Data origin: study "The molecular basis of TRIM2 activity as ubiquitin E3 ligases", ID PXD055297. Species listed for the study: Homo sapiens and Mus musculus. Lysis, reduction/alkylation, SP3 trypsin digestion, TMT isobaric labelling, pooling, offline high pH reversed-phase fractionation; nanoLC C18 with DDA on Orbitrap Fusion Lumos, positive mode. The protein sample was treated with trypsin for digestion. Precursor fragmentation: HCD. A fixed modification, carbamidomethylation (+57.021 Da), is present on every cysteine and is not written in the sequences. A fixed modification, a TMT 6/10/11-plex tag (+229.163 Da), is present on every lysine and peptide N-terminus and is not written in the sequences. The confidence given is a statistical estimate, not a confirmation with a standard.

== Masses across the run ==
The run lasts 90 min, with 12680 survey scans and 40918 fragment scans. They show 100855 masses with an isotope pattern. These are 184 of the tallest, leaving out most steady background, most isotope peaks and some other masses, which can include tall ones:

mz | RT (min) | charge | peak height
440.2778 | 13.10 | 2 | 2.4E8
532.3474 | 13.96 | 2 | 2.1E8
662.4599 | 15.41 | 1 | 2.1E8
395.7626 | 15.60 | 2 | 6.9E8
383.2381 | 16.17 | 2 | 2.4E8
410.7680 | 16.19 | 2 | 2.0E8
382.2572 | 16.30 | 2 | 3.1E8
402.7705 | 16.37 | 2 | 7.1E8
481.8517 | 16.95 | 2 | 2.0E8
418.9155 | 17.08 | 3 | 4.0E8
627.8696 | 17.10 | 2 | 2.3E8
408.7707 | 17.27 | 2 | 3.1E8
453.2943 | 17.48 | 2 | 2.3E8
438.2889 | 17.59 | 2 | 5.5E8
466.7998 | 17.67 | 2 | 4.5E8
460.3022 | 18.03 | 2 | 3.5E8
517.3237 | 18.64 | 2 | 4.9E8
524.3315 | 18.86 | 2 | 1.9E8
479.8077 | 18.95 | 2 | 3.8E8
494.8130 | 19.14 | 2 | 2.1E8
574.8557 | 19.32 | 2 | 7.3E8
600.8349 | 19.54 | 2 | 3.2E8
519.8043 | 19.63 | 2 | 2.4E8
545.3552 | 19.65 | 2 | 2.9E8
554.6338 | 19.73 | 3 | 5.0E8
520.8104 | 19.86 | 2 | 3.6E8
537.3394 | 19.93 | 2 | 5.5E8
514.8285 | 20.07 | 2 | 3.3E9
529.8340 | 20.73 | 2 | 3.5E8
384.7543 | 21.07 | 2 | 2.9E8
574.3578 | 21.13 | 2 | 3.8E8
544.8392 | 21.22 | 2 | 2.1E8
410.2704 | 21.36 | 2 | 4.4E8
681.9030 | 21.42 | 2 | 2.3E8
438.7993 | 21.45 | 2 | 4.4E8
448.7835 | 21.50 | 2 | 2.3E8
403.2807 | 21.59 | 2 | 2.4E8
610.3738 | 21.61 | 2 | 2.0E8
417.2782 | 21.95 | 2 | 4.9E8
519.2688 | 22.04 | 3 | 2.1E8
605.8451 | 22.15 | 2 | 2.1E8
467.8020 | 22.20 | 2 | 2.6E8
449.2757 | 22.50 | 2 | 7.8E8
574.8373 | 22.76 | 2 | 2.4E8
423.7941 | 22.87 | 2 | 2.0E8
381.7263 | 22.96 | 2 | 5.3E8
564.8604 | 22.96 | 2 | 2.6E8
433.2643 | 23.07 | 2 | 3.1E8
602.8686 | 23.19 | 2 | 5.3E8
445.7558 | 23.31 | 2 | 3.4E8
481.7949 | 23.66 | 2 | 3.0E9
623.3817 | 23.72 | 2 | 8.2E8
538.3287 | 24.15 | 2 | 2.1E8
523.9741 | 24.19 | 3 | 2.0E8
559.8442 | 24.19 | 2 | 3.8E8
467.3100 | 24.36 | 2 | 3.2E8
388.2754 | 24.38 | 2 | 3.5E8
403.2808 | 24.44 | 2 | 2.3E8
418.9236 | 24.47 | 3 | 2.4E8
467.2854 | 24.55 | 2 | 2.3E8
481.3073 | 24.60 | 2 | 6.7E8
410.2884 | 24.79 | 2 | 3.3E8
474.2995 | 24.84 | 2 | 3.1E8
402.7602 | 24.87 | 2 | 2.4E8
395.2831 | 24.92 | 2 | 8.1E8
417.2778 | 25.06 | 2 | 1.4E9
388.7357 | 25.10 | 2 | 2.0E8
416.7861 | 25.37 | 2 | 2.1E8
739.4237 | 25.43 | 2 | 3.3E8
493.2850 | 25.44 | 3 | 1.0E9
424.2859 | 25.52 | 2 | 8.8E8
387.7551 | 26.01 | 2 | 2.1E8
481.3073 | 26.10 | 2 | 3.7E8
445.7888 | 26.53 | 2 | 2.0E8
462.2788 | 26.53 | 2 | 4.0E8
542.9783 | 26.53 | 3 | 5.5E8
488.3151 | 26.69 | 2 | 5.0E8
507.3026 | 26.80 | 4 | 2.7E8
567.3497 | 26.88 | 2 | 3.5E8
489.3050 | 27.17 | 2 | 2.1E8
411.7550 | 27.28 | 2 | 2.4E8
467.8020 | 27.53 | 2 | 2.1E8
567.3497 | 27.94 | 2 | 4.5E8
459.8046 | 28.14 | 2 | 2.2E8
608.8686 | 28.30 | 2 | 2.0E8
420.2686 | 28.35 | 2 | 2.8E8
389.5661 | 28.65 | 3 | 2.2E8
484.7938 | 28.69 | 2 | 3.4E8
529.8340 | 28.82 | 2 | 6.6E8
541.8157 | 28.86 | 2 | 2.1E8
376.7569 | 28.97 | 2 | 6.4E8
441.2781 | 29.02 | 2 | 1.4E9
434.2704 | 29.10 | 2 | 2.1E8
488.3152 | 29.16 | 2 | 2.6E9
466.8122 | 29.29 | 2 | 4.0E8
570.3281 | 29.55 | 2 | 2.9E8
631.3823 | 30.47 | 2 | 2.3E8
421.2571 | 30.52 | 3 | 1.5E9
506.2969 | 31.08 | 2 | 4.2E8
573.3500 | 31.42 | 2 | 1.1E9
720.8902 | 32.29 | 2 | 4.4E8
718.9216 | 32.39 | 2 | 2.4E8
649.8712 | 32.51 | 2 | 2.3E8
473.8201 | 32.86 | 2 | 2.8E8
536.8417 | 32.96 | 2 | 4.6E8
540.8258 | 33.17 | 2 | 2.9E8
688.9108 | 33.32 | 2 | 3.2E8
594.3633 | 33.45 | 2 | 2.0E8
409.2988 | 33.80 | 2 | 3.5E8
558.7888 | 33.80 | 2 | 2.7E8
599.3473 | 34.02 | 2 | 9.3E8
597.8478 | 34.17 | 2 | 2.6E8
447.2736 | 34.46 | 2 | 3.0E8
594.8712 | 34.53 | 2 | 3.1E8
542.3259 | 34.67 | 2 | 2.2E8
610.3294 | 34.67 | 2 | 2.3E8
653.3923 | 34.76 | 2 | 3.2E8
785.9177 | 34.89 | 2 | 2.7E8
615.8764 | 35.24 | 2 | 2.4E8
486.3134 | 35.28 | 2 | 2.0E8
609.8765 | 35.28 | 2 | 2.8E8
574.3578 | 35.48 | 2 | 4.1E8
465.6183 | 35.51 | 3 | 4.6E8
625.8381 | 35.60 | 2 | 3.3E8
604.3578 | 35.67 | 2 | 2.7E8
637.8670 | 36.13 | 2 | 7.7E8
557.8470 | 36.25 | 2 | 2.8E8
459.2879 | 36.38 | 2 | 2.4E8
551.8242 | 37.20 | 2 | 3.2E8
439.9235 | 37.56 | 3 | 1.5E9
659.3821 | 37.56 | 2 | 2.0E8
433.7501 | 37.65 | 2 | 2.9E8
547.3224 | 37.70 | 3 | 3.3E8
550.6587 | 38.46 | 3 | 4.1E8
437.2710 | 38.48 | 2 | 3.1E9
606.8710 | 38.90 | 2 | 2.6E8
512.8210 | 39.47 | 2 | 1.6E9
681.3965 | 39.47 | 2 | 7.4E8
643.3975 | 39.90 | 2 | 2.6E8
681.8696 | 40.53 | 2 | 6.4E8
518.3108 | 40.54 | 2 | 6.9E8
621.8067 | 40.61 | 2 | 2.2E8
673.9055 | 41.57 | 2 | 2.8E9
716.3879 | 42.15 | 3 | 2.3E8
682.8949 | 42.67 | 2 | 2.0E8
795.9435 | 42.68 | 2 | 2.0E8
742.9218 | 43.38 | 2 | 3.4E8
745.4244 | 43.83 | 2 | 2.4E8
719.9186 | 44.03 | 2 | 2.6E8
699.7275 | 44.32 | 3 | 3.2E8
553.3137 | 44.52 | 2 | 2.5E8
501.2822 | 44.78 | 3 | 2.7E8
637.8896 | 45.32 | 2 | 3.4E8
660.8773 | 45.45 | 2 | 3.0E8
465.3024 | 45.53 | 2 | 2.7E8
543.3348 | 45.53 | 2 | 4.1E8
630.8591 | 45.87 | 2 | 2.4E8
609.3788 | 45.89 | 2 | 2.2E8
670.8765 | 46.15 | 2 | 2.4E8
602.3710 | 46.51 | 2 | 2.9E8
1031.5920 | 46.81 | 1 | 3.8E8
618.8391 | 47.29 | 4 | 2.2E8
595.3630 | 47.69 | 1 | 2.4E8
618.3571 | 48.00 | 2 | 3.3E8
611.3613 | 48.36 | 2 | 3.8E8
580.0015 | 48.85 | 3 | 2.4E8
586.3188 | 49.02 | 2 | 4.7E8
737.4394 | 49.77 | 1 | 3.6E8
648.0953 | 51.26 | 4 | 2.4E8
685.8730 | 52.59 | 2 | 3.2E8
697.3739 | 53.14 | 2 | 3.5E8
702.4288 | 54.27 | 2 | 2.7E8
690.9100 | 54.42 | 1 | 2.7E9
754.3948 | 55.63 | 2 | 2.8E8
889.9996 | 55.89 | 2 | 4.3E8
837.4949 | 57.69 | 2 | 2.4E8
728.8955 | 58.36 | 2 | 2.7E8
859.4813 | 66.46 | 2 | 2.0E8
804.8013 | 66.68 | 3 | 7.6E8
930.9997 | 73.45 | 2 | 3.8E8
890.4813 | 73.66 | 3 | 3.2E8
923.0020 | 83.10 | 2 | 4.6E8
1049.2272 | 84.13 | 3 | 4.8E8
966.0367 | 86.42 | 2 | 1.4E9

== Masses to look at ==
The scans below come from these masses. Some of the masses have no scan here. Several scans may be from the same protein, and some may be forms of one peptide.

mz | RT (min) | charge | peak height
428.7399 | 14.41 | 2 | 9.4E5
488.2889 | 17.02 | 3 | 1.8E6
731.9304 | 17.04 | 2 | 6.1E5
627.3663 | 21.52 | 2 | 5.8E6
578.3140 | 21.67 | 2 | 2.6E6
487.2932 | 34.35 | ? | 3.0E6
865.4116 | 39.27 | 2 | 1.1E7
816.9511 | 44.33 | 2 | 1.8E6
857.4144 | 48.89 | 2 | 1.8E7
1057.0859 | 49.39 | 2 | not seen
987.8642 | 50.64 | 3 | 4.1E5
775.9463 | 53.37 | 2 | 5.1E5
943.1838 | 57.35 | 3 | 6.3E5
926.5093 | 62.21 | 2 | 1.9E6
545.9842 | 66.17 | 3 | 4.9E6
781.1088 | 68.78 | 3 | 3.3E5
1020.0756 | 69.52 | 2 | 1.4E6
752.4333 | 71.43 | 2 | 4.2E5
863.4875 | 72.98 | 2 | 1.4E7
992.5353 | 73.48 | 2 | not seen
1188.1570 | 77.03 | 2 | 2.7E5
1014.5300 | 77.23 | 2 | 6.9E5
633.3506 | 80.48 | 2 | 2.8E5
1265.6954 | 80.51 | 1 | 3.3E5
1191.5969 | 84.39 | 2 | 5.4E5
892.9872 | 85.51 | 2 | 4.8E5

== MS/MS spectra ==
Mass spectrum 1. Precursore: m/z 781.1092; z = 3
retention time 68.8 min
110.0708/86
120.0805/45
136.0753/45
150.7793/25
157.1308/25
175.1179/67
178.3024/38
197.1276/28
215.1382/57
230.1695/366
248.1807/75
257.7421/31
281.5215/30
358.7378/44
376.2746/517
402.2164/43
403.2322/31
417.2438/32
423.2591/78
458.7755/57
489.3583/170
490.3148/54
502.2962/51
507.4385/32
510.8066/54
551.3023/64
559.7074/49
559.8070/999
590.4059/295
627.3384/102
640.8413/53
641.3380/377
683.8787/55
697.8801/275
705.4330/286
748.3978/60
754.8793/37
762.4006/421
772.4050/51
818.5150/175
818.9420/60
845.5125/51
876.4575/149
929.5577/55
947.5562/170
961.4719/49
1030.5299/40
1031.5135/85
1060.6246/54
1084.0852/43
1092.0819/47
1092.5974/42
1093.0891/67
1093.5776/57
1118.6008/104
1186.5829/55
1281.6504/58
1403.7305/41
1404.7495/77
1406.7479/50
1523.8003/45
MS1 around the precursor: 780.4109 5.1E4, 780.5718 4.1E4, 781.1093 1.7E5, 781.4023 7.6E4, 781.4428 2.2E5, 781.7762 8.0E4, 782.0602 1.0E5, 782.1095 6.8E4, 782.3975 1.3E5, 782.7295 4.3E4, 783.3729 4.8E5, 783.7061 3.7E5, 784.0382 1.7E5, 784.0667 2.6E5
Best match: KEEASDYLELDTIK
ID confidence: 0.99
Identified fragments:
136.0753  imm Y
197.1276  TI-H2O internal
215.1382  TI internal
230.1695  whole tag
358.7378  b2^2
376.2746  y1
423.2591  b3^2
458.7755  b4^2
489.3583  y2
502.2962  b5^2
559.8070  b6^2
590.4059  y3
641.3380  b7^2
697.8801  b8^2
705.4330  y4
762.4006  b9^2
818.5150  y5
818.9420  b10^2
845.5125  b3
876.4575  b11^2
947.5562  y6
1118.6008  b6
1523.8003  b9

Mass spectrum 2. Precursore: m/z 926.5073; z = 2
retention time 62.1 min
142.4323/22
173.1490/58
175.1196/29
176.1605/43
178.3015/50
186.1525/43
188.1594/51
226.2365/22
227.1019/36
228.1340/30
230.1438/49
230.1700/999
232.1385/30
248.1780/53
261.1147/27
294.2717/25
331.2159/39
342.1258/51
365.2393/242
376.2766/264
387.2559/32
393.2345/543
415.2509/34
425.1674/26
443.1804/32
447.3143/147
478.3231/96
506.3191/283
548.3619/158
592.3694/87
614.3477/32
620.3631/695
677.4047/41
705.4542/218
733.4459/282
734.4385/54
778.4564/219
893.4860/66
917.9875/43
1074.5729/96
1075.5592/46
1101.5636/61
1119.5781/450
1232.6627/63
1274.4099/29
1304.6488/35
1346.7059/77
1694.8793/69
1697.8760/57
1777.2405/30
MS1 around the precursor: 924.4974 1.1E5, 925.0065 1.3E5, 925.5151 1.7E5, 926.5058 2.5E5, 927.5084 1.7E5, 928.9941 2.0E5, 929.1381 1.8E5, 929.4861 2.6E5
Best match: YINLPEDTETAK
ID confidence: 0.99
Identified fragments:
227.1019  PE internal
228.1340  IN internal
230.1700  whole tag
365.2393  a1
376.2766  y1
393.2345  b1
443.1804  PEDT internal
447.3143  y2
478.3231  a2
506.3191  b2
548.3619  y3
592.3694  a3
620.3631  b3
677.4047  y4
705.4542  a4
733.4459  b4
778.4564  y5
893.4860  y6
1074.5729  b7
1101.5636  y8-H2O
1119.5781  y8
1232.6627  y9
1346.7059  y10

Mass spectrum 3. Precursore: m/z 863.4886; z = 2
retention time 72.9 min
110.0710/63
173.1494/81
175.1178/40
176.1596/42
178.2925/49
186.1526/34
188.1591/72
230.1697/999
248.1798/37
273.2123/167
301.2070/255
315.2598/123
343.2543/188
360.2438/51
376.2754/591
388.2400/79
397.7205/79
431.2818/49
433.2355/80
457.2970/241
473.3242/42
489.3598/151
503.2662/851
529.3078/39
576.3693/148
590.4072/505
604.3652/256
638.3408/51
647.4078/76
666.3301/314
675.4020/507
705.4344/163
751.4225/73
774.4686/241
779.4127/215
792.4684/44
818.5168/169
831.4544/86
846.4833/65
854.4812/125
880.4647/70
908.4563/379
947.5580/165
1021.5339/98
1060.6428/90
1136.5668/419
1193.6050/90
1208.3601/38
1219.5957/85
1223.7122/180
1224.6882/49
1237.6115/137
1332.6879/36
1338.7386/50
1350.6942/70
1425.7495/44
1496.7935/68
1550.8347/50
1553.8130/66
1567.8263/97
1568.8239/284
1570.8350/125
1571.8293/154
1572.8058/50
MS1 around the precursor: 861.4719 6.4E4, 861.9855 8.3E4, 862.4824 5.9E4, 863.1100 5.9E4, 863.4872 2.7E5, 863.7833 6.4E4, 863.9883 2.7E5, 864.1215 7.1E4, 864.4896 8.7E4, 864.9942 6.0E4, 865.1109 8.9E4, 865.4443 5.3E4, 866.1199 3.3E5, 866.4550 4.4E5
Compared with scan 1, this peptide measures about 615.34 Da lighter. The peaks in common include that scan's y1, y2, y3, y4, y5 and y6. Moved by the same mass: scan 1's b6 to 503.2662 (b3 here), b9 to 908.4563 (b6 here).
Best match: ASDYLELDTIK
ID confidence: 0.99
Identified fragments:
230.1697  whole tag
273.2123  a1
301.2070  b1
360.2438  a2
376.2754  y1
388.2400  b2
489.3598  y2
503.2662  b3
590.4072  y3
666.3301  b4
705.4344  y4
751.4225  a5
779.4127  b5
818.5168  y5
854.4812  p-H2O^2
880.4647  a6
908.4563  b6
947.5580  y6
1021.5339  b7
1060.6428  y7
1136.5668  b8
1219.5957  b9-H2O
1223.7122  y8
1237.6115  b9
1332.6879  b10-H2O
1338.7386  y9
1350.6942  b10

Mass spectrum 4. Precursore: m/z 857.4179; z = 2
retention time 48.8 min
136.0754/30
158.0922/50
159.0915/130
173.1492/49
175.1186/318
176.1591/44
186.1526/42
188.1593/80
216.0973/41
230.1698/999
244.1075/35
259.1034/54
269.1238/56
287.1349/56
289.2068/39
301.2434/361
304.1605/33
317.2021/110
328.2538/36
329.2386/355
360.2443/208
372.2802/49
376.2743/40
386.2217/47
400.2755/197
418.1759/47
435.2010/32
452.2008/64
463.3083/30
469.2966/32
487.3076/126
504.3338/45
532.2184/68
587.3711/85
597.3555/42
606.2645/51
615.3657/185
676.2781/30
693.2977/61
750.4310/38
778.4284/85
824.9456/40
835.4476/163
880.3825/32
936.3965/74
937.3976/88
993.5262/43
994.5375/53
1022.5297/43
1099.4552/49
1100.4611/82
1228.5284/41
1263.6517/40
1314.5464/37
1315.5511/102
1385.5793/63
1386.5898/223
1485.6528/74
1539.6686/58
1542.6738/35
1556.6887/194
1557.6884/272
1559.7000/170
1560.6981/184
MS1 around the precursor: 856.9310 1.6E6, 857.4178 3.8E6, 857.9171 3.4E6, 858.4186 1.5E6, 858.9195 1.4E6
Best match: VASQYGWSGNMER
ID confidence: 0.99
Identified fragments:
136.0754  imm Y
158.0922  y1-NH3
159.0915  imm W
175.1186  y1
216.0973  SQ internal
230.1698  whole tag
244.1075  GW internal
259.1034  SGN internal
287.1349  y2-NH3
301.2434  a1
304.1605  y2
329.2386  b1
372.2802  a2
400.2755  b2
418.1759  y3-NH3
435.2010  y3
469.2966  b3-H2O
487.3076  b3
532.2184  y4-NH3
587.3711  a4
597.3555  b4-H2O
606.2645  y5
615.3657  b4
693.2977  y6
750.4310  a5
778.4284  b5
835.4476  b6
936.3965  y8
1099.4552  y9
1314.5464  y11
1385.5793  y12

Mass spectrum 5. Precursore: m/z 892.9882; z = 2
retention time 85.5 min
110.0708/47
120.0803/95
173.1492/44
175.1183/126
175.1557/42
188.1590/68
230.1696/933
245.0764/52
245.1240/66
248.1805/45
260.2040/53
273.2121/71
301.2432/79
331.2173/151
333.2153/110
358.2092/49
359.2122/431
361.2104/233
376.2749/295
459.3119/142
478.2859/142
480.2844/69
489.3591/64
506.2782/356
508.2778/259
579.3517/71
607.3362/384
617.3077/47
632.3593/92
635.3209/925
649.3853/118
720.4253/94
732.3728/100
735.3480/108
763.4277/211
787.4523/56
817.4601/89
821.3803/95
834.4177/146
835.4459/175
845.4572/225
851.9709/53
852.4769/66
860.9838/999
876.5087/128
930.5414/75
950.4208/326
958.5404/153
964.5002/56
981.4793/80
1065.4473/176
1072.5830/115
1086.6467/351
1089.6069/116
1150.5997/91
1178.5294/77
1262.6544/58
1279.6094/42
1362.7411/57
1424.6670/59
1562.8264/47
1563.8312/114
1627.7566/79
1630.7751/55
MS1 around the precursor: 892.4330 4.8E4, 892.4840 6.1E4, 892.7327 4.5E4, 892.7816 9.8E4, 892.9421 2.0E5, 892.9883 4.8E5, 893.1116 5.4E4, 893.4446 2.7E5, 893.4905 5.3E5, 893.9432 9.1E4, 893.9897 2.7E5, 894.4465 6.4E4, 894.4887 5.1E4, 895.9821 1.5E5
Best match: EFEPLLNW[Trp->Kynurenin]M[Oxidation]K
ID confidence: 0.90
Identified fragments:
120.0803  imm F
230.1696  whole tag
331.2173  a1
359.2122  b1
376.2749  y1
459.3119  y2-CH4SO
478.2859  a2
506.2782  b2
617.3077  b3-H2O
635.3209  b3
649.3853  y3-CH4SO
732.3728  b4
763.4277  y4-CH4SO
817.4601  a5
845.4572  b5
860.9838  p-CH4SO^2
876.5087  y5-CH4SO
930.5414  a6
958.5404  b6
1072.5830  b7
1086.6467  y7-CH4SO
1262.6544  b8

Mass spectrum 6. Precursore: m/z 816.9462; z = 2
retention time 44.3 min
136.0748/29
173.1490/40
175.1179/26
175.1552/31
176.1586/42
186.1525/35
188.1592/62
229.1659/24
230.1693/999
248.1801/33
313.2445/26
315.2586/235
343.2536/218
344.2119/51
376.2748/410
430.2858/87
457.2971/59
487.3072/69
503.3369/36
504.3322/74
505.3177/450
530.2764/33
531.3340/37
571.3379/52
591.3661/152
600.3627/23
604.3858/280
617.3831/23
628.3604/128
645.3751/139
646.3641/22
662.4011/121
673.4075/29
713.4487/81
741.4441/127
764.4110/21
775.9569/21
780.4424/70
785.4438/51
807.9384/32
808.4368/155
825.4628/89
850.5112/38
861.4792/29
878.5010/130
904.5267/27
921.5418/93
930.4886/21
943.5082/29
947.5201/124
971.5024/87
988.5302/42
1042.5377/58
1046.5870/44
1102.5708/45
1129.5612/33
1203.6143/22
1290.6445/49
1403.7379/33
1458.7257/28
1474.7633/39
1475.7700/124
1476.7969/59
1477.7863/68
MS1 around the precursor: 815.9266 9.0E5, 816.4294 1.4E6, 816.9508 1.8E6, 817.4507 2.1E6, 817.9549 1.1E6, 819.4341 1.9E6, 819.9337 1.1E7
Best match: ISTNYYASQK
ID confidence: 0.90
Identified fragments:
136.0748  imm Y
230.1693  whole tag
315.2586  a1
343.2536  b1
376.2748  y1
430.2858  b2
487.3072  y2-NH3
503.3369  a3
504.3322  y2
531.3340  b3
591.3661  y3
617.3831  a4
645.3751  b4
662.4011  y4
780.4424  a5
807.9384  p-H2O^2
808.4368  b5
825.4628  y5
943.5082  a6
971.5024  b6
988.5302  y6
1042.5377  b7
1102.5708  y7
1129.5612  b8
1203.6143  y8
1290.6445  y9

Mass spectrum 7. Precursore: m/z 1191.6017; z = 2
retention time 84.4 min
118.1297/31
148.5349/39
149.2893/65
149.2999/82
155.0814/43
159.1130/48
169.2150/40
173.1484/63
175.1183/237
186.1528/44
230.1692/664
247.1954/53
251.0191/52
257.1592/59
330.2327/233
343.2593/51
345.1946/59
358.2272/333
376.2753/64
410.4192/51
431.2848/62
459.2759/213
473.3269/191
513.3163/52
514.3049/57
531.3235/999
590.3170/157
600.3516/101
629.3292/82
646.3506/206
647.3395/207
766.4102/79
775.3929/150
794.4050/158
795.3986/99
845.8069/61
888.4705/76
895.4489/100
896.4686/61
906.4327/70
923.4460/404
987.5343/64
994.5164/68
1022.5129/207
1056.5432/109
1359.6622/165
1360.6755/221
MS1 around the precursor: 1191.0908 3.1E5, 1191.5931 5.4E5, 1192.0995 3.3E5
Best match: QTMGFEVPGLTSEEN[Deamidated]GLSVR picked at isotope +1
ID confidence: 0.90
Identified fragments:
155.0814  PG internal
175.1183  y1
230.1692  whole tag
257.1592  y2-NH3
330.2327  a1
358.2272  b1
431.2848  a2
459.2759  b2
513.3163  y5-H2O
531.3235  y5
590.3170  b3
629.3292  b4-H2O
646.3506  y6
647.3395  b4
766.4102  a5
775.3929  y7
794.4050  b5
895.4489  a6
923.4460  b6
994.5164  a7
1022.5129  b7
1359.6622  y13
1360.6755  y13 13C

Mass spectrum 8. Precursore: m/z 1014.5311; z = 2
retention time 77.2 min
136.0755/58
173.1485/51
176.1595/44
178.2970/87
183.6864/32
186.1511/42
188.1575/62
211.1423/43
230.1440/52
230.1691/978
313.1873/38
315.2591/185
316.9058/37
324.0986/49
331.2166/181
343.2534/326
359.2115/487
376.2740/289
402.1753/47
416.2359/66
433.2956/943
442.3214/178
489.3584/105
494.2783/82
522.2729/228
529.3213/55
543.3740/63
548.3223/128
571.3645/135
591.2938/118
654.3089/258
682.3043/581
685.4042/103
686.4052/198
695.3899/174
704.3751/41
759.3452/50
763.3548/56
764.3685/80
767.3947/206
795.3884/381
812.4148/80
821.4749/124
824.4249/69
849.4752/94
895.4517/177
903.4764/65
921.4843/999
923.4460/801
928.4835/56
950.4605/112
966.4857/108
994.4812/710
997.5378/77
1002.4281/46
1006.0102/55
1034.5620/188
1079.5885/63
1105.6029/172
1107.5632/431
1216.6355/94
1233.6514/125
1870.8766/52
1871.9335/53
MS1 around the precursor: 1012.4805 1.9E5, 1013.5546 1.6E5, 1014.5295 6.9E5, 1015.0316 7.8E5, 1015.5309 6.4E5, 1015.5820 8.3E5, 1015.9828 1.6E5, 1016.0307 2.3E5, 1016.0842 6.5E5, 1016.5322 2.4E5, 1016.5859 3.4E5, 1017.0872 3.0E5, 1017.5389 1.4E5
Best match: EYCIQALPEFDGK
ID confidence: 0.99
Identified fragments:
136.0755  imm Y
211.1423  LP internal
230.1691  whole tag
313.1873  IQA internal
324.0986  YC internal
331.2166  a1
359.2115  b1
376.2740  y1
433.2956  y2
494.2783  a2
522.2729  b2
548.3223  y3
654.3089  a3
682.3043  b3
695.3899  y4
767.3947  a4
795.3884  b4
824.4249  y5
895.4517  a5
903.4764  y6-H2O
921.4843  y6
923.4460  b5
966.4857  a6
994.4812  b6
1006.0102  p-NH3^2
1034.5620  y7
1105.6029  y8
1107.5632  b7
1216.6355  y9-NH3
1233.6514  y9

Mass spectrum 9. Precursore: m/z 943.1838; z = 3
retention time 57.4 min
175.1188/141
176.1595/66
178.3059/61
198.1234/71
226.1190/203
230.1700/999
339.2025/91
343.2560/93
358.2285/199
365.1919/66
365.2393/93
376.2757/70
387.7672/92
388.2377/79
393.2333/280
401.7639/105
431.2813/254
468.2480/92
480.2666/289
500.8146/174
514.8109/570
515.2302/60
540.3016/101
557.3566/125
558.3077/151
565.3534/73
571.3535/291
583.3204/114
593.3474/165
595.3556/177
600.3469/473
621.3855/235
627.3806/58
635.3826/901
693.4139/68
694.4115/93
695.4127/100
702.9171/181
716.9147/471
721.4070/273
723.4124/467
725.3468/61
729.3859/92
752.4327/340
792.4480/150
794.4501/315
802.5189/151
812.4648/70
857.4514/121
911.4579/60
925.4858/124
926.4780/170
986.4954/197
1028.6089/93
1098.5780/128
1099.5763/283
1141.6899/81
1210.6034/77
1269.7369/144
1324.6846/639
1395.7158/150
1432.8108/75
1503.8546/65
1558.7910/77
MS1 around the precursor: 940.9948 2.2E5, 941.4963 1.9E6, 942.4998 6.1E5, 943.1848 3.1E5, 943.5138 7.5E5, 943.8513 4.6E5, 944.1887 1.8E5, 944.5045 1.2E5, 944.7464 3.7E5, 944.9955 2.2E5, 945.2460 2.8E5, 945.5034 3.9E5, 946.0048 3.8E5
Best match: QSKPEIQYAPQLEQEPTNLR
ID confidence: 0.99
Identified fragments:
175.1188  y1
198.1234  PQ-CO internal
226.1190  PQ internal
230.1700  whole tag
339.2025  PQL internal
358.2285  b1
401.7639  b3^2
468.2480  PEIQ internal
514.8109  b5^2
571.3535  b6^2
583.3204  y5-NH3
600.3469  y5
635.3826  b7^2
716.9147  b8^2
725.3468  PQLEQE internal
729.3859  y6
752.4327  b9^2
792.4480  b10-NH3^2
802.5189  b3
857.4514  y7
986.4954  y8
1028.6089  b5
1099.5763  y9
1141.6899  b6
1210.6034  y10-NH3
1324.6846  y11
1395.7158  y12
1432.8108  b8
1503.8546  b9
1558.7910  y13

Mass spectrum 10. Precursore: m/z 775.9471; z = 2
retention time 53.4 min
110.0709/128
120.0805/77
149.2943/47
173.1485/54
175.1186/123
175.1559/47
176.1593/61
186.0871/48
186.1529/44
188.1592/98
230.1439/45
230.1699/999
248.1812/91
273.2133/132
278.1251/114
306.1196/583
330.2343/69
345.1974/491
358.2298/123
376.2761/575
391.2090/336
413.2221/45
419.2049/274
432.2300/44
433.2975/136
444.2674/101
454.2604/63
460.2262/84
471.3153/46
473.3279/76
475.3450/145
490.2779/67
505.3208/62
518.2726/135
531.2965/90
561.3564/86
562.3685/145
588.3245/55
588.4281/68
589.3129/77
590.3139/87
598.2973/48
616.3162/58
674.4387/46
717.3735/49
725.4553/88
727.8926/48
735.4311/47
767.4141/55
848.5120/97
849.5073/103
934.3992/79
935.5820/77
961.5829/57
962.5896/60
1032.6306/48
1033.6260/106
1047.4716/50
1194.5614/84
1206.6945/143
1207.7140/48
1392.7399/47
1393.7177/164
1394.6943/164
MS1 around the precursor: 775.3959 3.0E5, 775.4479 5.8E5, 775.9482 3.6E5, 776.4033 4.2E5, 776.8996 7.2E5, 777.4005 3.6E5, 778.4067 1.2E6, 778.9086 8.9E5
Best match: DPSSPLYSVK
ID confidence: 0.75
Identified fragments:
230.1699  whole tag
345.1974  b1
376.2761  y1
475.3450  y2
616.3162  b4
935.5820  y6
1206.6945  y9

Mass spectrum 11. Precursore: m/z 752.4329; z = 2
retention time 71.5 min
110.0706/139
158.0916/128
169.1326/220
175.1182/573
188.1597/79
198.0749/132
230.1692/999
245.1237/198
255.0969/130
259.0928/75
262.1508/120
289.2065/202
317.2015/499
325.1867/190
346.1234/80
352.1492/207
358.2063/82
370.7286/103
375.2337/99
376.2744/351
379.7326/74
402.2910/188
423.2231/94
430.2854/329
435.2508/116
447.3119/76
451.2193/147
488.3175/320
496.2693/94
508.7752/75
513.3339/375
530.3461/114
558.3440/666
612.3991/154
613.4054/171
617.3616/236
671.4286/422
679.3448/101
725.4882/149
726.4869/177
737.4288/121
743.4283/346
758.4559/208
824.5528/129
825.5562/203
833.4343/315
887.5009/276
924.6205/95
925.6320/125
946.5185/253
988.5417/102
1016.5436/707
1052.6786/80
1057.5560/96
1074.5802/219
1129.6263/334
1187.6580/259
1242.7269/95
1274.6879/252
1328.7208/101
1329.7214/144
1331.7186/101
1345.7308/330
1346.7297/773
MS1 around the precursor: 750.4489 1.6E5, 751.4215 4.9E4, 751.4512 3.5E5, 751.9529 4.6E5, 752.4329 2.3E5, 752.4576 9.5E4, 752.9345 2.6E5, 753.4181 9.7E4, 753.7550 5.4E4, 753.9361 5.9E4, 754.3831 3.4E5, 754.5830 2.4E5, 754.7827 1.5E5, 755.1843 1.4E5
Best match: SLQISEELLSR
ID confidence: 0.99
Identified fragments:
158.0916  y1-NH3
175.1182  y1
230.1692  whole tag
245.1237  y2-NH3
259.0928  EE internal
262.1508  y2
289.2065  a1
317.2015  b1
346.1234  SEE internal
358.2063  y3-NH3
375.2337  y3
402.2910  a2
430.2854  b2
488.3175  y4
530.3461  a3
558.3440  b3
617.3616  y5
671.4286  b4
743.4283  p-H2O^2
758.4559  b5
833.4343  y7
887.5009  b6
946.5185  y8
1016.5436  b7
1057.5560  y9-NH3
1074.5802  y9
1129.6263  b8
1187.6580  y10

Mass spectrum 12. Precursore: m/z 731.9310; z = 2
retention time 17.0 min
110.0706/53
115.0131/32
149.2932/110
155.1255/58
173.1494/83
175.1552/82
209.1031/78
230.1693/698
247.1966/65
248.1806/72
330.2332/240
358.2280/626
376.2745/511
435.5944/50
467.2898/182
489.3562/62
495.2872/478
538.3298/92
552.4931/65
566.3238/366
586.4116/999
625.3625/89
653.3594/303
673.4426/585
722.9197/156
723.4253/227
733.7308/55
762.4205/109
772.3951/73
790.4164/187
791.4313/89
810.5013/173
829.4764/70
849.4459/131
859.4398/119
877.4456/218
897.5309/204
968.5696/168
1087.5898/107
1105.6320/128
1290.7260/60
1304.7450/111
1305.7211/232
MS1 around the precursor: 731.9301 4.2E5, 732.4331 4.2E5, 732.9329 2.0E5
Best match: QHASHSPIK
ID confidence: 0.99
Identified fragments:
110.0706  imm H
209.1031  HA internal
230.1693  whole tag
330.2332  a1
358.2280  b1
376.2745  y1
467.2898  a2
489.3562  y2
495.2872  b2
538.3298  a3
566.3238  b3
586.4116  y3
625.3625  a4
653.3594  b4
673.4426  y4
722.9197  p-H2O^2
723.4253  p-H2O^2 13C
762.4205  a5
790.4164  b5
810.5013  y5
849.4459  a6
859.4398  b6-H2O
877.4456  b6
897.5309  y6
968.5696  y7
1087.5898  b8
1105.6320  y8

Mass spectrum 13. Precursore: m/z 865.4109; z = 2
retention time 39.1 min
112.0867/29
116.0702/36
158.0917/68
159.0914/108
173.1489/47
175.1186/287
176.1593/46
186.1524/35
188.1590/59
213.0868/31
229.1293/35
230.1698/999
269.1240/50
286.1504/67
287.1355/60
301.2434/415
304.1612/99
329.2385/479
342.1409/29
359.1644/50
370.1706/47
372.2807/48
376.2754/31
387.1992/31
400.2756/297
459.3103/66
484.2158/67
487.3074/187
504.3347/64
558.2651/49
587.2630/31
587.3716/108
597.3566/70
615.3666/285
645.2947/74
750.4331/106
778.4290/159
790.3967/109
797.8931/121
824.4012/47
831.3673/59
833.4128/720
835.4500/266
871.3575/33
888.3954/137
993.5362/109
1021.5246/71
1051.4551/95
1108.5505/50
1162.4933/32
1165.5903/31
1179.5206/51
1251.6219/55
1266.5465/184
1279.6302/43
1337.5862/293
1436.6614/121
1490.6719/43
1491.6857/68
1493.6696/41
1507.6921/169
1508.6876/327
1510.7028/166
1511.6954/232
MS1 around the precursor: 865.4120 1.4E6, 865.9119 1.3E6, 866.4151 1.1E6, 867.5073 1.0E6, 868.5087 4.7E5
Relative to scan 4, the neutral mass is about 15.99 Da heavier. Shared peaks include scan 4's b1, b2, b3, b4, b5, b6, y1 and y2.
Best match: VASQYGWSGNM[Oxidation]ER
ID confidence: 0.99
Identified fragments:
112.0867  imm R-NH3
158.0917  y1-NH3
159.0914  imm W
175.1186  y1
230.1698  whole tag
286.1504  y2-H2O
287.1355  y2-NH3
301.2434  a1
304.1612  y2
329.2385  b1
372.2807  a2
387.1992  y3-CH4SO
400.2756  b2
459.3103  a3
487.3074  b3
558.2651  y5-CH4SO
587.3716  a4
597.3566  b4-H2O
615.3666  b4
645.2947  y6-CH4SO
750.4331  a5
778.4290  b5
833.4128  p-CH4SO^2
835.4500  b6
888.3954  y8-CH4SO
993.5362  a7
1021.5246  b7
1051.4551  y9-CH4SO
1165.5903  b9
1179.5206  y10-CH4SO
1266.5465  y11-CH4SO
1279.6302  b10
1337.5862  y12-CH4SO

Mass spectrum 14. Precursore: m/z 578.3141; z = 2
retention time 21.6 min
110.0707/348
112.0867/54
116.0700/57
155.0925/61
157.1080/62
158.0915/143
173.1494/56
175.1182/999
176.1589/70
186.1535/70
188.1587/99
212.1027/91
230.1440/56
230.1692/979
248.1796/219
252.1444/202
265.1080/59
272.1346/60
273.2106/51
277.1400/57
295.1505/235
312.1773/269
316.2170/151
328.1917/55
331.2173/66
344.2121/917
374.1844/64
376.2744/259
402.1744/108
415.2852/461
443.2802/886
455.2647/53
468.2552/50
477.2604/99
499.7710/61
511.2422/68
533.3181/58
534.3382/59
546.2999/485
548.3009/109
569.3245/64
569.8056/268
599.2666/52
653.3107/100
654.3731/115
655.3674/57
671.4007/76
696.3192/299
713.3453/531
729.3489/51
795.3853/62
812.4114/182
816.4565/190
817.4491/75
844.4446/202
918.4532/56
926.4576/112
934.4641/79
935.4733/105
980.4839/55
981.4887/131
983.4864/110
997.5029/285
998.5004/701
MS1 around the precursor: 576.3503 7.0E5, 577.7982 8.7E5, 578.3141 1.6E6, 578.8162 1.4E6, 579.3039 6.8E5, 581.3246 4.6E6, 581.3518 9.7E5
Best match: NVPNW[Trp->Kynurenin]HR
ID confidence: 0.90
Identified fragments:
110.0707  imm H
112.0867  imm R-NH3
157.1080  y1-H2O
158.0915  y1-NH3
175.1182  y1
212.1027  PN internal
230.1692  whole tag
295.1505  y2-NH3
312.1773  y2
316.2170  a1
344.2121  b1
402.1744  PNW[Trp->Kynurenin] internal
415.2852  a2
443.2802  b2
599.2666  y4-NH3
654.3731  b4
696.3192  y5-NH3
713.3453  y5
795.3853  y6-NH3
812.4114  y6
816.4565  a5
844.4446  b5

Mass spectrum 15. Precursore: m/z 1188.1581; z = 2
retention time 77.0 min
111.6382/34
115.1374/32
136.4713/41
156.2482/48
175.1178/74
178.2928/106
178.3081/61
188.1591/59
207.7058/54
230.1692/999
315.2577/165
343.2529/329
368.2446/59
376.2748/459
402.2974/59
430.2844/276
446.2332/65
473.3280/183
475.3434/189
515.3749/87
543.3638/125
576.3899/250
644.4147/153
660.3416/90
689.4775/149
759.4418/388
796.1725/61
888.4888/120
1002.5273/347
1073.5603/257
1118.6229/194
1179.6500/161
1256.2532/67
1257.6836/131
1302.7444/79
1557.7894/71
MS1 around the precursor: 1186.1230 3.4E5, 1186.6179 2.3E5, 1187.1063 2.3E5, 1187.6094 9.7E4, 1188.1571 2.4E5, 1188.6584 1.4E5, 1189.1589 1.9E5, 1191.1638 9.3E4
Best match: ISLTDENALAGNEELTVK
ID confidence: 0.99
Identified fragments:
230.1692  whole tag
315.2577  a1
343.2529  b1
376.2748  y1
430.2844  b2
475.3434  y2
515.3749  a3
543.3638  b3
576.3899  y3
644.4147  b4
689.4775  y4
759.4418  b5
888.4888  b6
1002.5273  b7
1073.5603  b8
1118.6229  y8
1179.6500  p-NH3^2
1257.6836  b10
1302.7444  y10
1557.7894  b13

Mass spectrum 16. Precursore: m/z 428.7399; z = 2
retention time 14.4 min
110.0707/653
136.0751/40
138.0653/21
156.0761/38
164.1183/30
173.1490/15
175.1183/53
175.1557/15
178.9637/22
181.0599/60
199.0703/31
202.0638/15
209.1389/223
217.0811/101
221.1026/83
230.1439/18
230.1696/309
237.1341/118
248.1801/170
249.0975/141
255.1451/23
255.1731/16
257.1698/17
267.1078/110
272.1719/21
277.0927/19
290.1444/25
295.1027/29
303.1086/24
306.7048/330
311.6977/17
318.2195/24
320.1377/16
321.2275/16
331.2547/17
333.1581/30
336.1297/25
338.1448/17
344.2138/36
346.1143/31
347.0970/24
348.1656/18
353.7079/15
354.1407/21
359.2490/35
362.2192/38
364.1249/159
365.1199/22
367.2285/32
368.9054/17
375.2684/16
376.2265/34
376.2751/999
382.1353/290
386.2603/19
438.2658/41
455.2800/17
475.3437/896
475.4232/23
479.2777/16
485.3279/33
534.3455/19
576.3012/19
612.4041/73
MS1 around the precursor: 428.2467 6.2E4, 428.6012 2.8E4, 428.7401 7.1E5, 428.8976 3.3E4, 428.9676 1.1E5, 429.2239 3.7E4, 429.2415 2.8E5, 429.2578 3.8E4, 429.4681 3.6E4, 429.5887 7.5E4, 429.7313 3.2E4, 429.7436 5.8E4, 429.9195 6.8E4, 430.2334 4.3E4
Best match: no reliable match

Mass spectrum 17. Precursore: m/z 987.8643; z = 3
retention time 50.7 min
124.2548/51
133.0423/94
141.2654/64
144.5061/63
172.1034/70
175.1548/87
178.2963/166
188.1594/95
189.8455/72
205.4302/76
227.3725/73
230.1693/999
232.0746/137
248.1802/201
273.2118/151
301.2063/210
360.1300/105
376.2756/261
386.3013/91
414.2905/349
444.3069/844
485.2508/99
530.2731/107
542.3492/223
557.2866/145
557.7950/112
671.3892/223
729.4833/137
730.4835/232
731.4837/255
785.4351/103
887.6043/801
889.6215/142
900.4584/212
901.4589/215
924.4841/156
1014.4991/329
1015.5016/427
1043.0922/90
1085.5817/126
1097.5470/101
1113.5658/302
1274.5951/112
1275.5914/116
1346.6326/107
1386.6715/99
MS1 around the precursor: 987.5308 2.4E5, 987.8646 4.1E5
Best match: ALQENDNVCAQLSAGGTDPGKK picked at isotope +1
ID confidence: 0.90
Identified fragments:
133.0423  imm C(cam)
230.1693  whole tag
232.0746  CA internal
273.2118  a1
301.2063  b1
360.1300  CAQ internal
376.2756  y1
414.2905  b2
444.3069  y4^2
542.3492  b3
671.3892  b4
785.4351  b5
887.6043  y4
900.4584  b6
901.4589  b6 13C
1014.4991  b7
1015.5016  b7 13C
1085.5817  a8
1113.5658  b8

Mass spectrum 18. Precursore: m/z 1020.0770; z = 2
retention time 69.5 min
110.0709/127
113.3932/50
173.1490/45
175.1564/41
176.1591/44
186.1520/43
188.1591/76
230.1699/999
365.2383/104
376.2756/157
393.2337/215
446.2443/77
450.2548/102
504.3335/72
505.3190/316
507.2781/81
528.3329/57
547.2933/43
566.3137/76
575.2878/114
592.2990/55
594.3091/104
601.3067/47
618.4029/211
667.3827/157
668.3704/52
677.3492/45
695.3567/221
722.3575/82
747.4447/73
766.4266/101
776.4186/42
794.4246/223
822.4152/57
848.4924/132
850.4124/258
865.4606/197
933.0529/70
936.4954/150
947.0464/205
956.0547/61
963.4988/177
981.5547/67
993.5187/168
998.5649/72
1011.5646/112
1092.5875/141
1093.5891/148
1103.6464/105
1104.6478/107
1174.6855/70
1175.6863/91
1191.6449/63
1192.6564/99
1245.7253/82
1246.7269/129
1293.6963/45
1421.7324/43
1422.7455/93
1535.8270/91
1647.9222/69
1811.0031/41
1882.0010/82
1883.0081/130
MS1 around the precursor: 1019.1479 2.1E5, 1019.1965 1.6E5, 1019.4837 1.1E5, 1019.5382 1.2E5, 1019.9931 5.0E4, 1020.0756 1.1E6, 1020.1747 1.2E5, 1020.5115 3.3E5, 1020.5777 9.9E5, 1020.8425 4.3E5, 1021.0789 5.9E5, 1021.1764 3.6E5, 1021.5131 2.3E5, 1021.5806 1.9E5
Best match: YGGSTVAAGVVTEIKE
ID confidence: 0.99
Identified fragments:
230.1699  whole tag
365.2383  a1
393.2337  b1
450.2548  b2
505.3190  y2
507.2781  b3
566.3137  a4
594.3091  b4
618.4029  y3
677.3492  b5-H2O
695.3567  b5
747.4447  y4
766.4266  a6
776.4186  b6-H2O
794.4246  b6
848.4924  y5
865.4606  b7
936.4954  b8
993.5187  b9
1011.5646  p-NH3^2
1092.5875  b10
1093.5891  b10 13C
1103.6464  y8
1104.6478  y8 13C
1174.6855  y9
1175.6863  y9 13C
1245.7253  y10

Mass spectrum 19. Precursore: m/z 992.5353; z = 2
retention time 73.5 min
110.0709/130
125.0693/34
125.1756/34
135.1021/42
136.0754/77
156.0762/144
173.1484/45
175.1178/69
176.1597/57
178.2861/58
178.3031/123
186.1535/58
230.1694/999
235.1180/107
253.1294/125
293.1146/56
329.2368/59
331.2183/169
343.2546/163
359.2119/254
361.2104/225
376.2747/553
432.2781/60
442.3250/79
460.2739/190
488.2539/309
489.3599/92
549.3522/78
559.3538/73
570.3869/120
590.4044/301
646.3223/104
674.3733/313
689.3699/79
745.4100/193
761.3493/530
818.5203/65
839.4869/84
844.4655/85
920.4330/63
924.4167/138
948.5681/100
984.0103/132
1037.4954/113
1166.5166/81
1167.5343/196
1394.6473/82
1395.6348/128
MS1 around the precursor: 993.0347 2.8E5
Against scan 3, this peptide measures about 258.09 Da heavier. Shared peaks include scan 3's y1, y2, y3 and y5. Shifted by that mass: that scan's b2 to 646.3223 (b4 here), b3 to 761.3493 (b5 here), b4 to 924.4167 (b6 here), b5 to 1037.4954 (b7 here), b8 to 1394.6473 (b10 here).
Best match: EEASDYLELDTIK
ID confidence: 0.90
Identified fragments:
136.0754  imm Y
230.1694  whole tag
331.2183  a1
359.2119  b1
376.2747  y1
488.2539  b2
489.3599  y2
590.4044  y3
646.3223  b4
761.3493  b5
818.5203  y5
924.4167  b6
984.0103  p-NH3^2
1037.4954  b7
1394.6473  b10

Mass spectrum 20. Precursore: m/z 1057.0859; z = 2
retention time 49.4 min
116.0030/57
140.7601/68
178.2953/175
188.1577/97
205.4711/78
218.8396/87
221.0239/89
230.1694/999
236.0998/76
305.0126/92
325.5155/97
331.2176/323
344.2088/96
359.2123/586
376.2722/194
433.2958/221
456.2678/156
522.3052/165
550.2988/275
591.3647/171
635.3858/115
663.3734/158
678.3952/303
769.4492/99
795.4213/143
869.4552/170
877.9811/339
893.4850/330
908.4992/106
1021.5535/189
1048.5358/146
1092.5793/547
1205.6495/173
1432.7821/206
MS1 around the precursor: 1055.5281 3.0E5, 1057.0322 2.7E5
Best match: EPPQNLIAQSQSGTGK
ID confidence: 0.99
Identified fragments:
230.1694  whole tag
331.2176  a1
359.2123  b1
376.2722  y1
433.2958  y2
456.2678  b2
550.2988  PPQNL internal
591.3647  y4
678.3952  y5
795.4213  b5
877.9811  y15^2
893.4850  y7
908.4992  b6
1021.5535  y8
1092.5793  y9
1205.6495  y10
1432.7821  y12

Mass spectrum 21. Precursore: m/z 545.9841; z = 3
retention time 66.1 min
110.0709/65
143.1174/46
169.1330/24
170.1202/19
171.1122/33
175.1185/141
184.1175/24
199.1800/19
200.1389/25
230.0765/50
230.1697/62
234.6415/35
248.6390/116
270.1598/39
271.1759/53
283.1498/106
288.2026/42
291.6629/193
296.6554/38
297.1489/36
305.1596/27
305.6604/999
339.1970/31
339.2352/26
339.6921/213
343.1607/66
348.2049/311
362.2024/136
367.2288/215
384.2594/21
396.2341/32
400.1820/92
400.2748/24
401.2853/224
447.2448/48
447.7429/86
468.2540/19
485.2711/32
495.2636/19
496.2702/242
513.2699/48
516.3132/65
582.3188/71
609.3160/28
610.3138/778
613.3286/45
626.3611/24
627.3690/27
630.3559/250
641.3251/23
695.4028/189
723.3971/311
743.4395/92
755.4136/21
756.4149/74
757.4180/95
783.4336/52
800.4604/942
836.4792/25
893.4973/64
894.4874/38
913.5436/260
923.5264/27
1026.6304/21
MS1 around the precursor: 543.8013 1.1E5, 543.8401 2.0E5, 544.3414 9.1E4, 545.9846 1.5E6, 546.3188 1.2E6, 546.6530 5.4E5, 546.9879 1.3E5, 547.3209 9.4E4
Best match: HENIIGINDIIR
ID confidence: 0.99
Identified fragments:
110.0709  imm H
143.1174  IG-CO internal
171.1122  IG internal
175.1185  y1
184.1175  b1^2
230.0765  ND internal
230.1697  whole tag
248.6390  b2^2
271.1759  y2-NH3
288.2026  y2
296.6554  b3-H2O^2
297.1489  b3-NH3^2
305.6604  b3^2
339.2352  a1
343.1607  IND internal
362.2024  b4^2
367.2288  b1
384.2594  y3-NH3
400.1820  GIND internal
401.2853  y3
496.2702  b2
516.3132  y4
582.3188  a3
610.3138  b3
613.3286  y5-NH3
626.3611  y11-H2O^2
630.3559  y5
695.4028  a4
723.3971  b4
743.4395  y6
783.4336  y7-NH3
800.4604  y7
836.4792  b5
893.4973  b6
913.5436  y8
1026.6304  y9

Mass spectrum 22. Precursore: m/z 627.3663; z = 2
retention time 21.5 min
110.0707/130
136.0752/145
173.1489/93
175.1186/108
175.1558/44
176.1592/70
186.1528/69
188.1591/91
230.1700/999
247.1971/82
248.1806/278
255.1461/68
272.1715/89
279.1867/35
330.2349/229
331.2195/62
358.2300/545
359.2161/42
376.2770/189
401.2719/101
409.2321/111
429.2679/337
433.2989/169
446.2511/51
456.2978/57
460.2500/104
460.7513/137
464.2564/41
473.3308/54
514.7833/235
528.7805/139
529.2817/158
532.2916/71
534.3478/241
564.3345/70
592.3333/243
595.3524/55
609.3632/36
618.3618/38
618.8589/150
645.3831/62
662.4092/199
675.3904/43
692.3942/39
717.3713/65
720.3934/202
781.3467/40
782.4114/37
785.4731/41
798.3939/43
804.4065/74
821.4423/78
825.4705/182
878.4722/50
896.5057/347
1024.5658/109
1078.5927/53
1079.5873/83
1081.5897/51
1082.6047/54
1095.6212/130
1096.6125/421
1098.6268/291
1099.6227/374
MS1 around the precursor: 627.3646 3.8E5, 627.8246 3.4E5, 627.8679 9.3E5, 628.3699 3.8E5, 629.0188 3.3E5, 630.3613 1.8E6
Best match: QAYQTGK
ID confidence: 0.99
Identified fragments:
136.0752  imm Y
230.1700  whole tag
330.2349  a1
358.2300  b1
376.2770  y1
401.2719  a2
429.2679  b2
433.2989  y2
534.3478  y3
564.3345  a3
592.3333  b3
618.3618  p-H2O^2
618.8589  p-NH3^2
645.3831  y4-NH3
662.4092  y4
692.3942  a4
720.3934  b4
804.4065  b5-NH3
821.4423  b5
825.4705  y5
896.5057  y6

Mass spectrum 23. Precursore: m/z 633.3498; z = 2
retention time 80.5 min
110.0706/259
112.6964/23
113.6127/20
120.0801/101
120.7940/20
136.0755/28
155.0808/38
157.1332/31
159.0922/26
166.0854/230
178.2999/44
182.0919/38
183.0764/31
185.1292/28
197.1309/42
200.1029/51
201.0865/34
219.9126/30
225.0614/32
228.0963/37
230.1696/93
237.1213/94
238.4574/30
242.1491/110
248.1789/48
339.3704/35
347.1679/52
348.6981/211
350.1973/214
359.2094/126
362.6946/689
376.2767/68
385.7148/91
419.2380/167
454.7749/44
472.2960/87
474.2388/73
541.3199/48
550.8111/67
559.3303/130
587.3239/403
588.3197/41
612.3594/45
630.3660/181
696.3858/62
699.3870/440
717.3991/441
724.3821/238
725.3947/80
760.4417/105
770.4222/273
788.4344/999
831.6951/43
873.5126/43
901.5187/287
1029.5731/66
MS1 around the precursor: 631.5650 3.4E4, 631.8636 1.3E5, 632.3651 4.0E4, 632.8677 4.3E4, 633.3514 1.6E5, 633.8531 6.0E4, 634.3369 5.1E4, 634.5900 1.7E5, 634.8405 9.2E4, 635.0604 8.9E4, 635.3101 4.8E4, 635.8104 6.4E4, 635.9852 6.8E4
Best match: ELSASALQAF
ID confidence: 0.99
Identified fragments:
120.0801  imm F
157.1332  AL-CO internal
166.0854  y1
185.1292  AL internal
200.1029  QA internal
230.1696  whole tag
237.1213  y2
242.1491  LQ internal
347.1679  y3-H2O
359.2094  b1
472.2960  b2
541.3199  b3-H2O
559.3303  b3
612.3594  b4-H2O
630.3660  b4
699.3870  b5-H2O
717.3991  b5
760.4417  a6
770.4222  b6-H2O
788.4344  b6
901.5187  b7
1029.5731  b8

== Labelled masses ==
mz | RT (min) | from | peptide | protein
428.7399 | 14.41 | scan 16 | unknown | -
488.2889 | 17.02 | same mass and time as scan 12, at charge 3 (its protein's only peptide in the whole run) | QHASHSPIK | Efna3 (rests on one peptide)
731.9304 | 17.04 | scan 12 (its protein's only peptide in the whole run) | QHASHSPIK | Efna3 (rests on one peptide)
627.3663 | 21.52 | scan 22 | QAYQTGK | Hsp90b1 (or a close relative)
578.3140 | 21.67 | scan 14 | NVPNW[Trp->Kynurenin]HR | Ran
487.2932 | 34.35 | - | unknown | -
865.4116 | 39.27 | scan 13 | VASQYGWSGNM[Oxidation]ER | Hsp90b1 (or a close relative)
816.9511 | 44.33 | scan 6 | ISTNYYASQK | Hsp90b1
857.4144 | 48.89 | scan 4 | VASQYGWSGNMER | Hsp90b1 (or a close relative)
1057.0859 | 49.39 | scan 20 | EPPQNLIAQSQSGTGK | Ddx19a (or a close relative)
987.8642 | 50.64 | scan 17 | ALQENDNVCAQLSAGGTDPGKK picked at isotope +1 | Cnot10
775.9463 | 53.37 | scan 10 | DPSSPLYSVK (uncertain) | Ddx19a (or a close relative), if the peptide is right
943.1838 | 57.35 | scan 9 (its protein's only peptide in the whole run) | QSKPEIQYAPQLEQEPTNLR | Tmem59 (rests on one peptide)
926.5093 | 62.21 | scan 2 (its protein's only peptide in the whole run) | YINLPEDTETAK | Ash2l (rests on one peptide)
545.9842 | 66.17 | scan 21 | HENIIGINDIIR | Mapk1
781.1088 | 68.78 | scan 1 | KEEASDYLELDTIK | Hsp90b1
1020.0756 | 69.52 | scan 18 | YGGSTVAAGVVTEIKE | Hbs1l
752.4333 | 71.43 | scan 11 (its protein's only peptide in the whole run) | SLQISEELLSR | Lcor (rests on one peptide)
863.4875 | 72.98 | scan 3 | ASDYLELDTIK | Hsp90b1
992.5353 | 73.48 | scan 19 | EEASDYLELDTIK | Hsp90b1
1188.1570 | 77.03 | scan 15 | ISLTDENALAGNEELTVK | Hsp90b1
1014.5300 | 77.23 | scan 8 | EYCIQALPEFDGK | Hsp90b1 (or a close relative)
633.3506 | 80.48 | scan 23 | ELSASALQAF | Cnot10
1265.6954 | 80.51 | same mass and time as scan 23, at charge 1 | ELSASALQAF | Cnot10
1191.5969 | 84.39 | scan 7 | QTMGFEVPGLTSEEN[Deamidated]GLSVR picked at isotope +1 | Hbs1l
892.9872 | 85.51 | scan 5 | EFEPLLNW[Trp->Kynurenin]M[Oxidation]K | Hsp90b1

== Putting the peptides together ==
- Scans 1, 3, 4, 5, 6, 8, 13, 15, 19 and 22: 9 peptides of Endoplasmin (Hsp90b1, P08113). These scans cover residues 118-135, 252-265, 574-586, 614-623, 648-660, 665-671 and 673-682 of its 802 residues. 3 of the peptides could also come from a close relative.
- Scans 7 and 18: 2 peptides of HBS1-like protein (Hbs1l, Q69ZS7). These scans cover residues 168-187 and 667-682 of its 682 residues.
- Scans 17 and 23: 2 peptides of CCR4-NOT transcription complex subunit 10 (Cnot10, Q8BH15). These scans cover residues 29-38 and 319-340 of its 744 residues.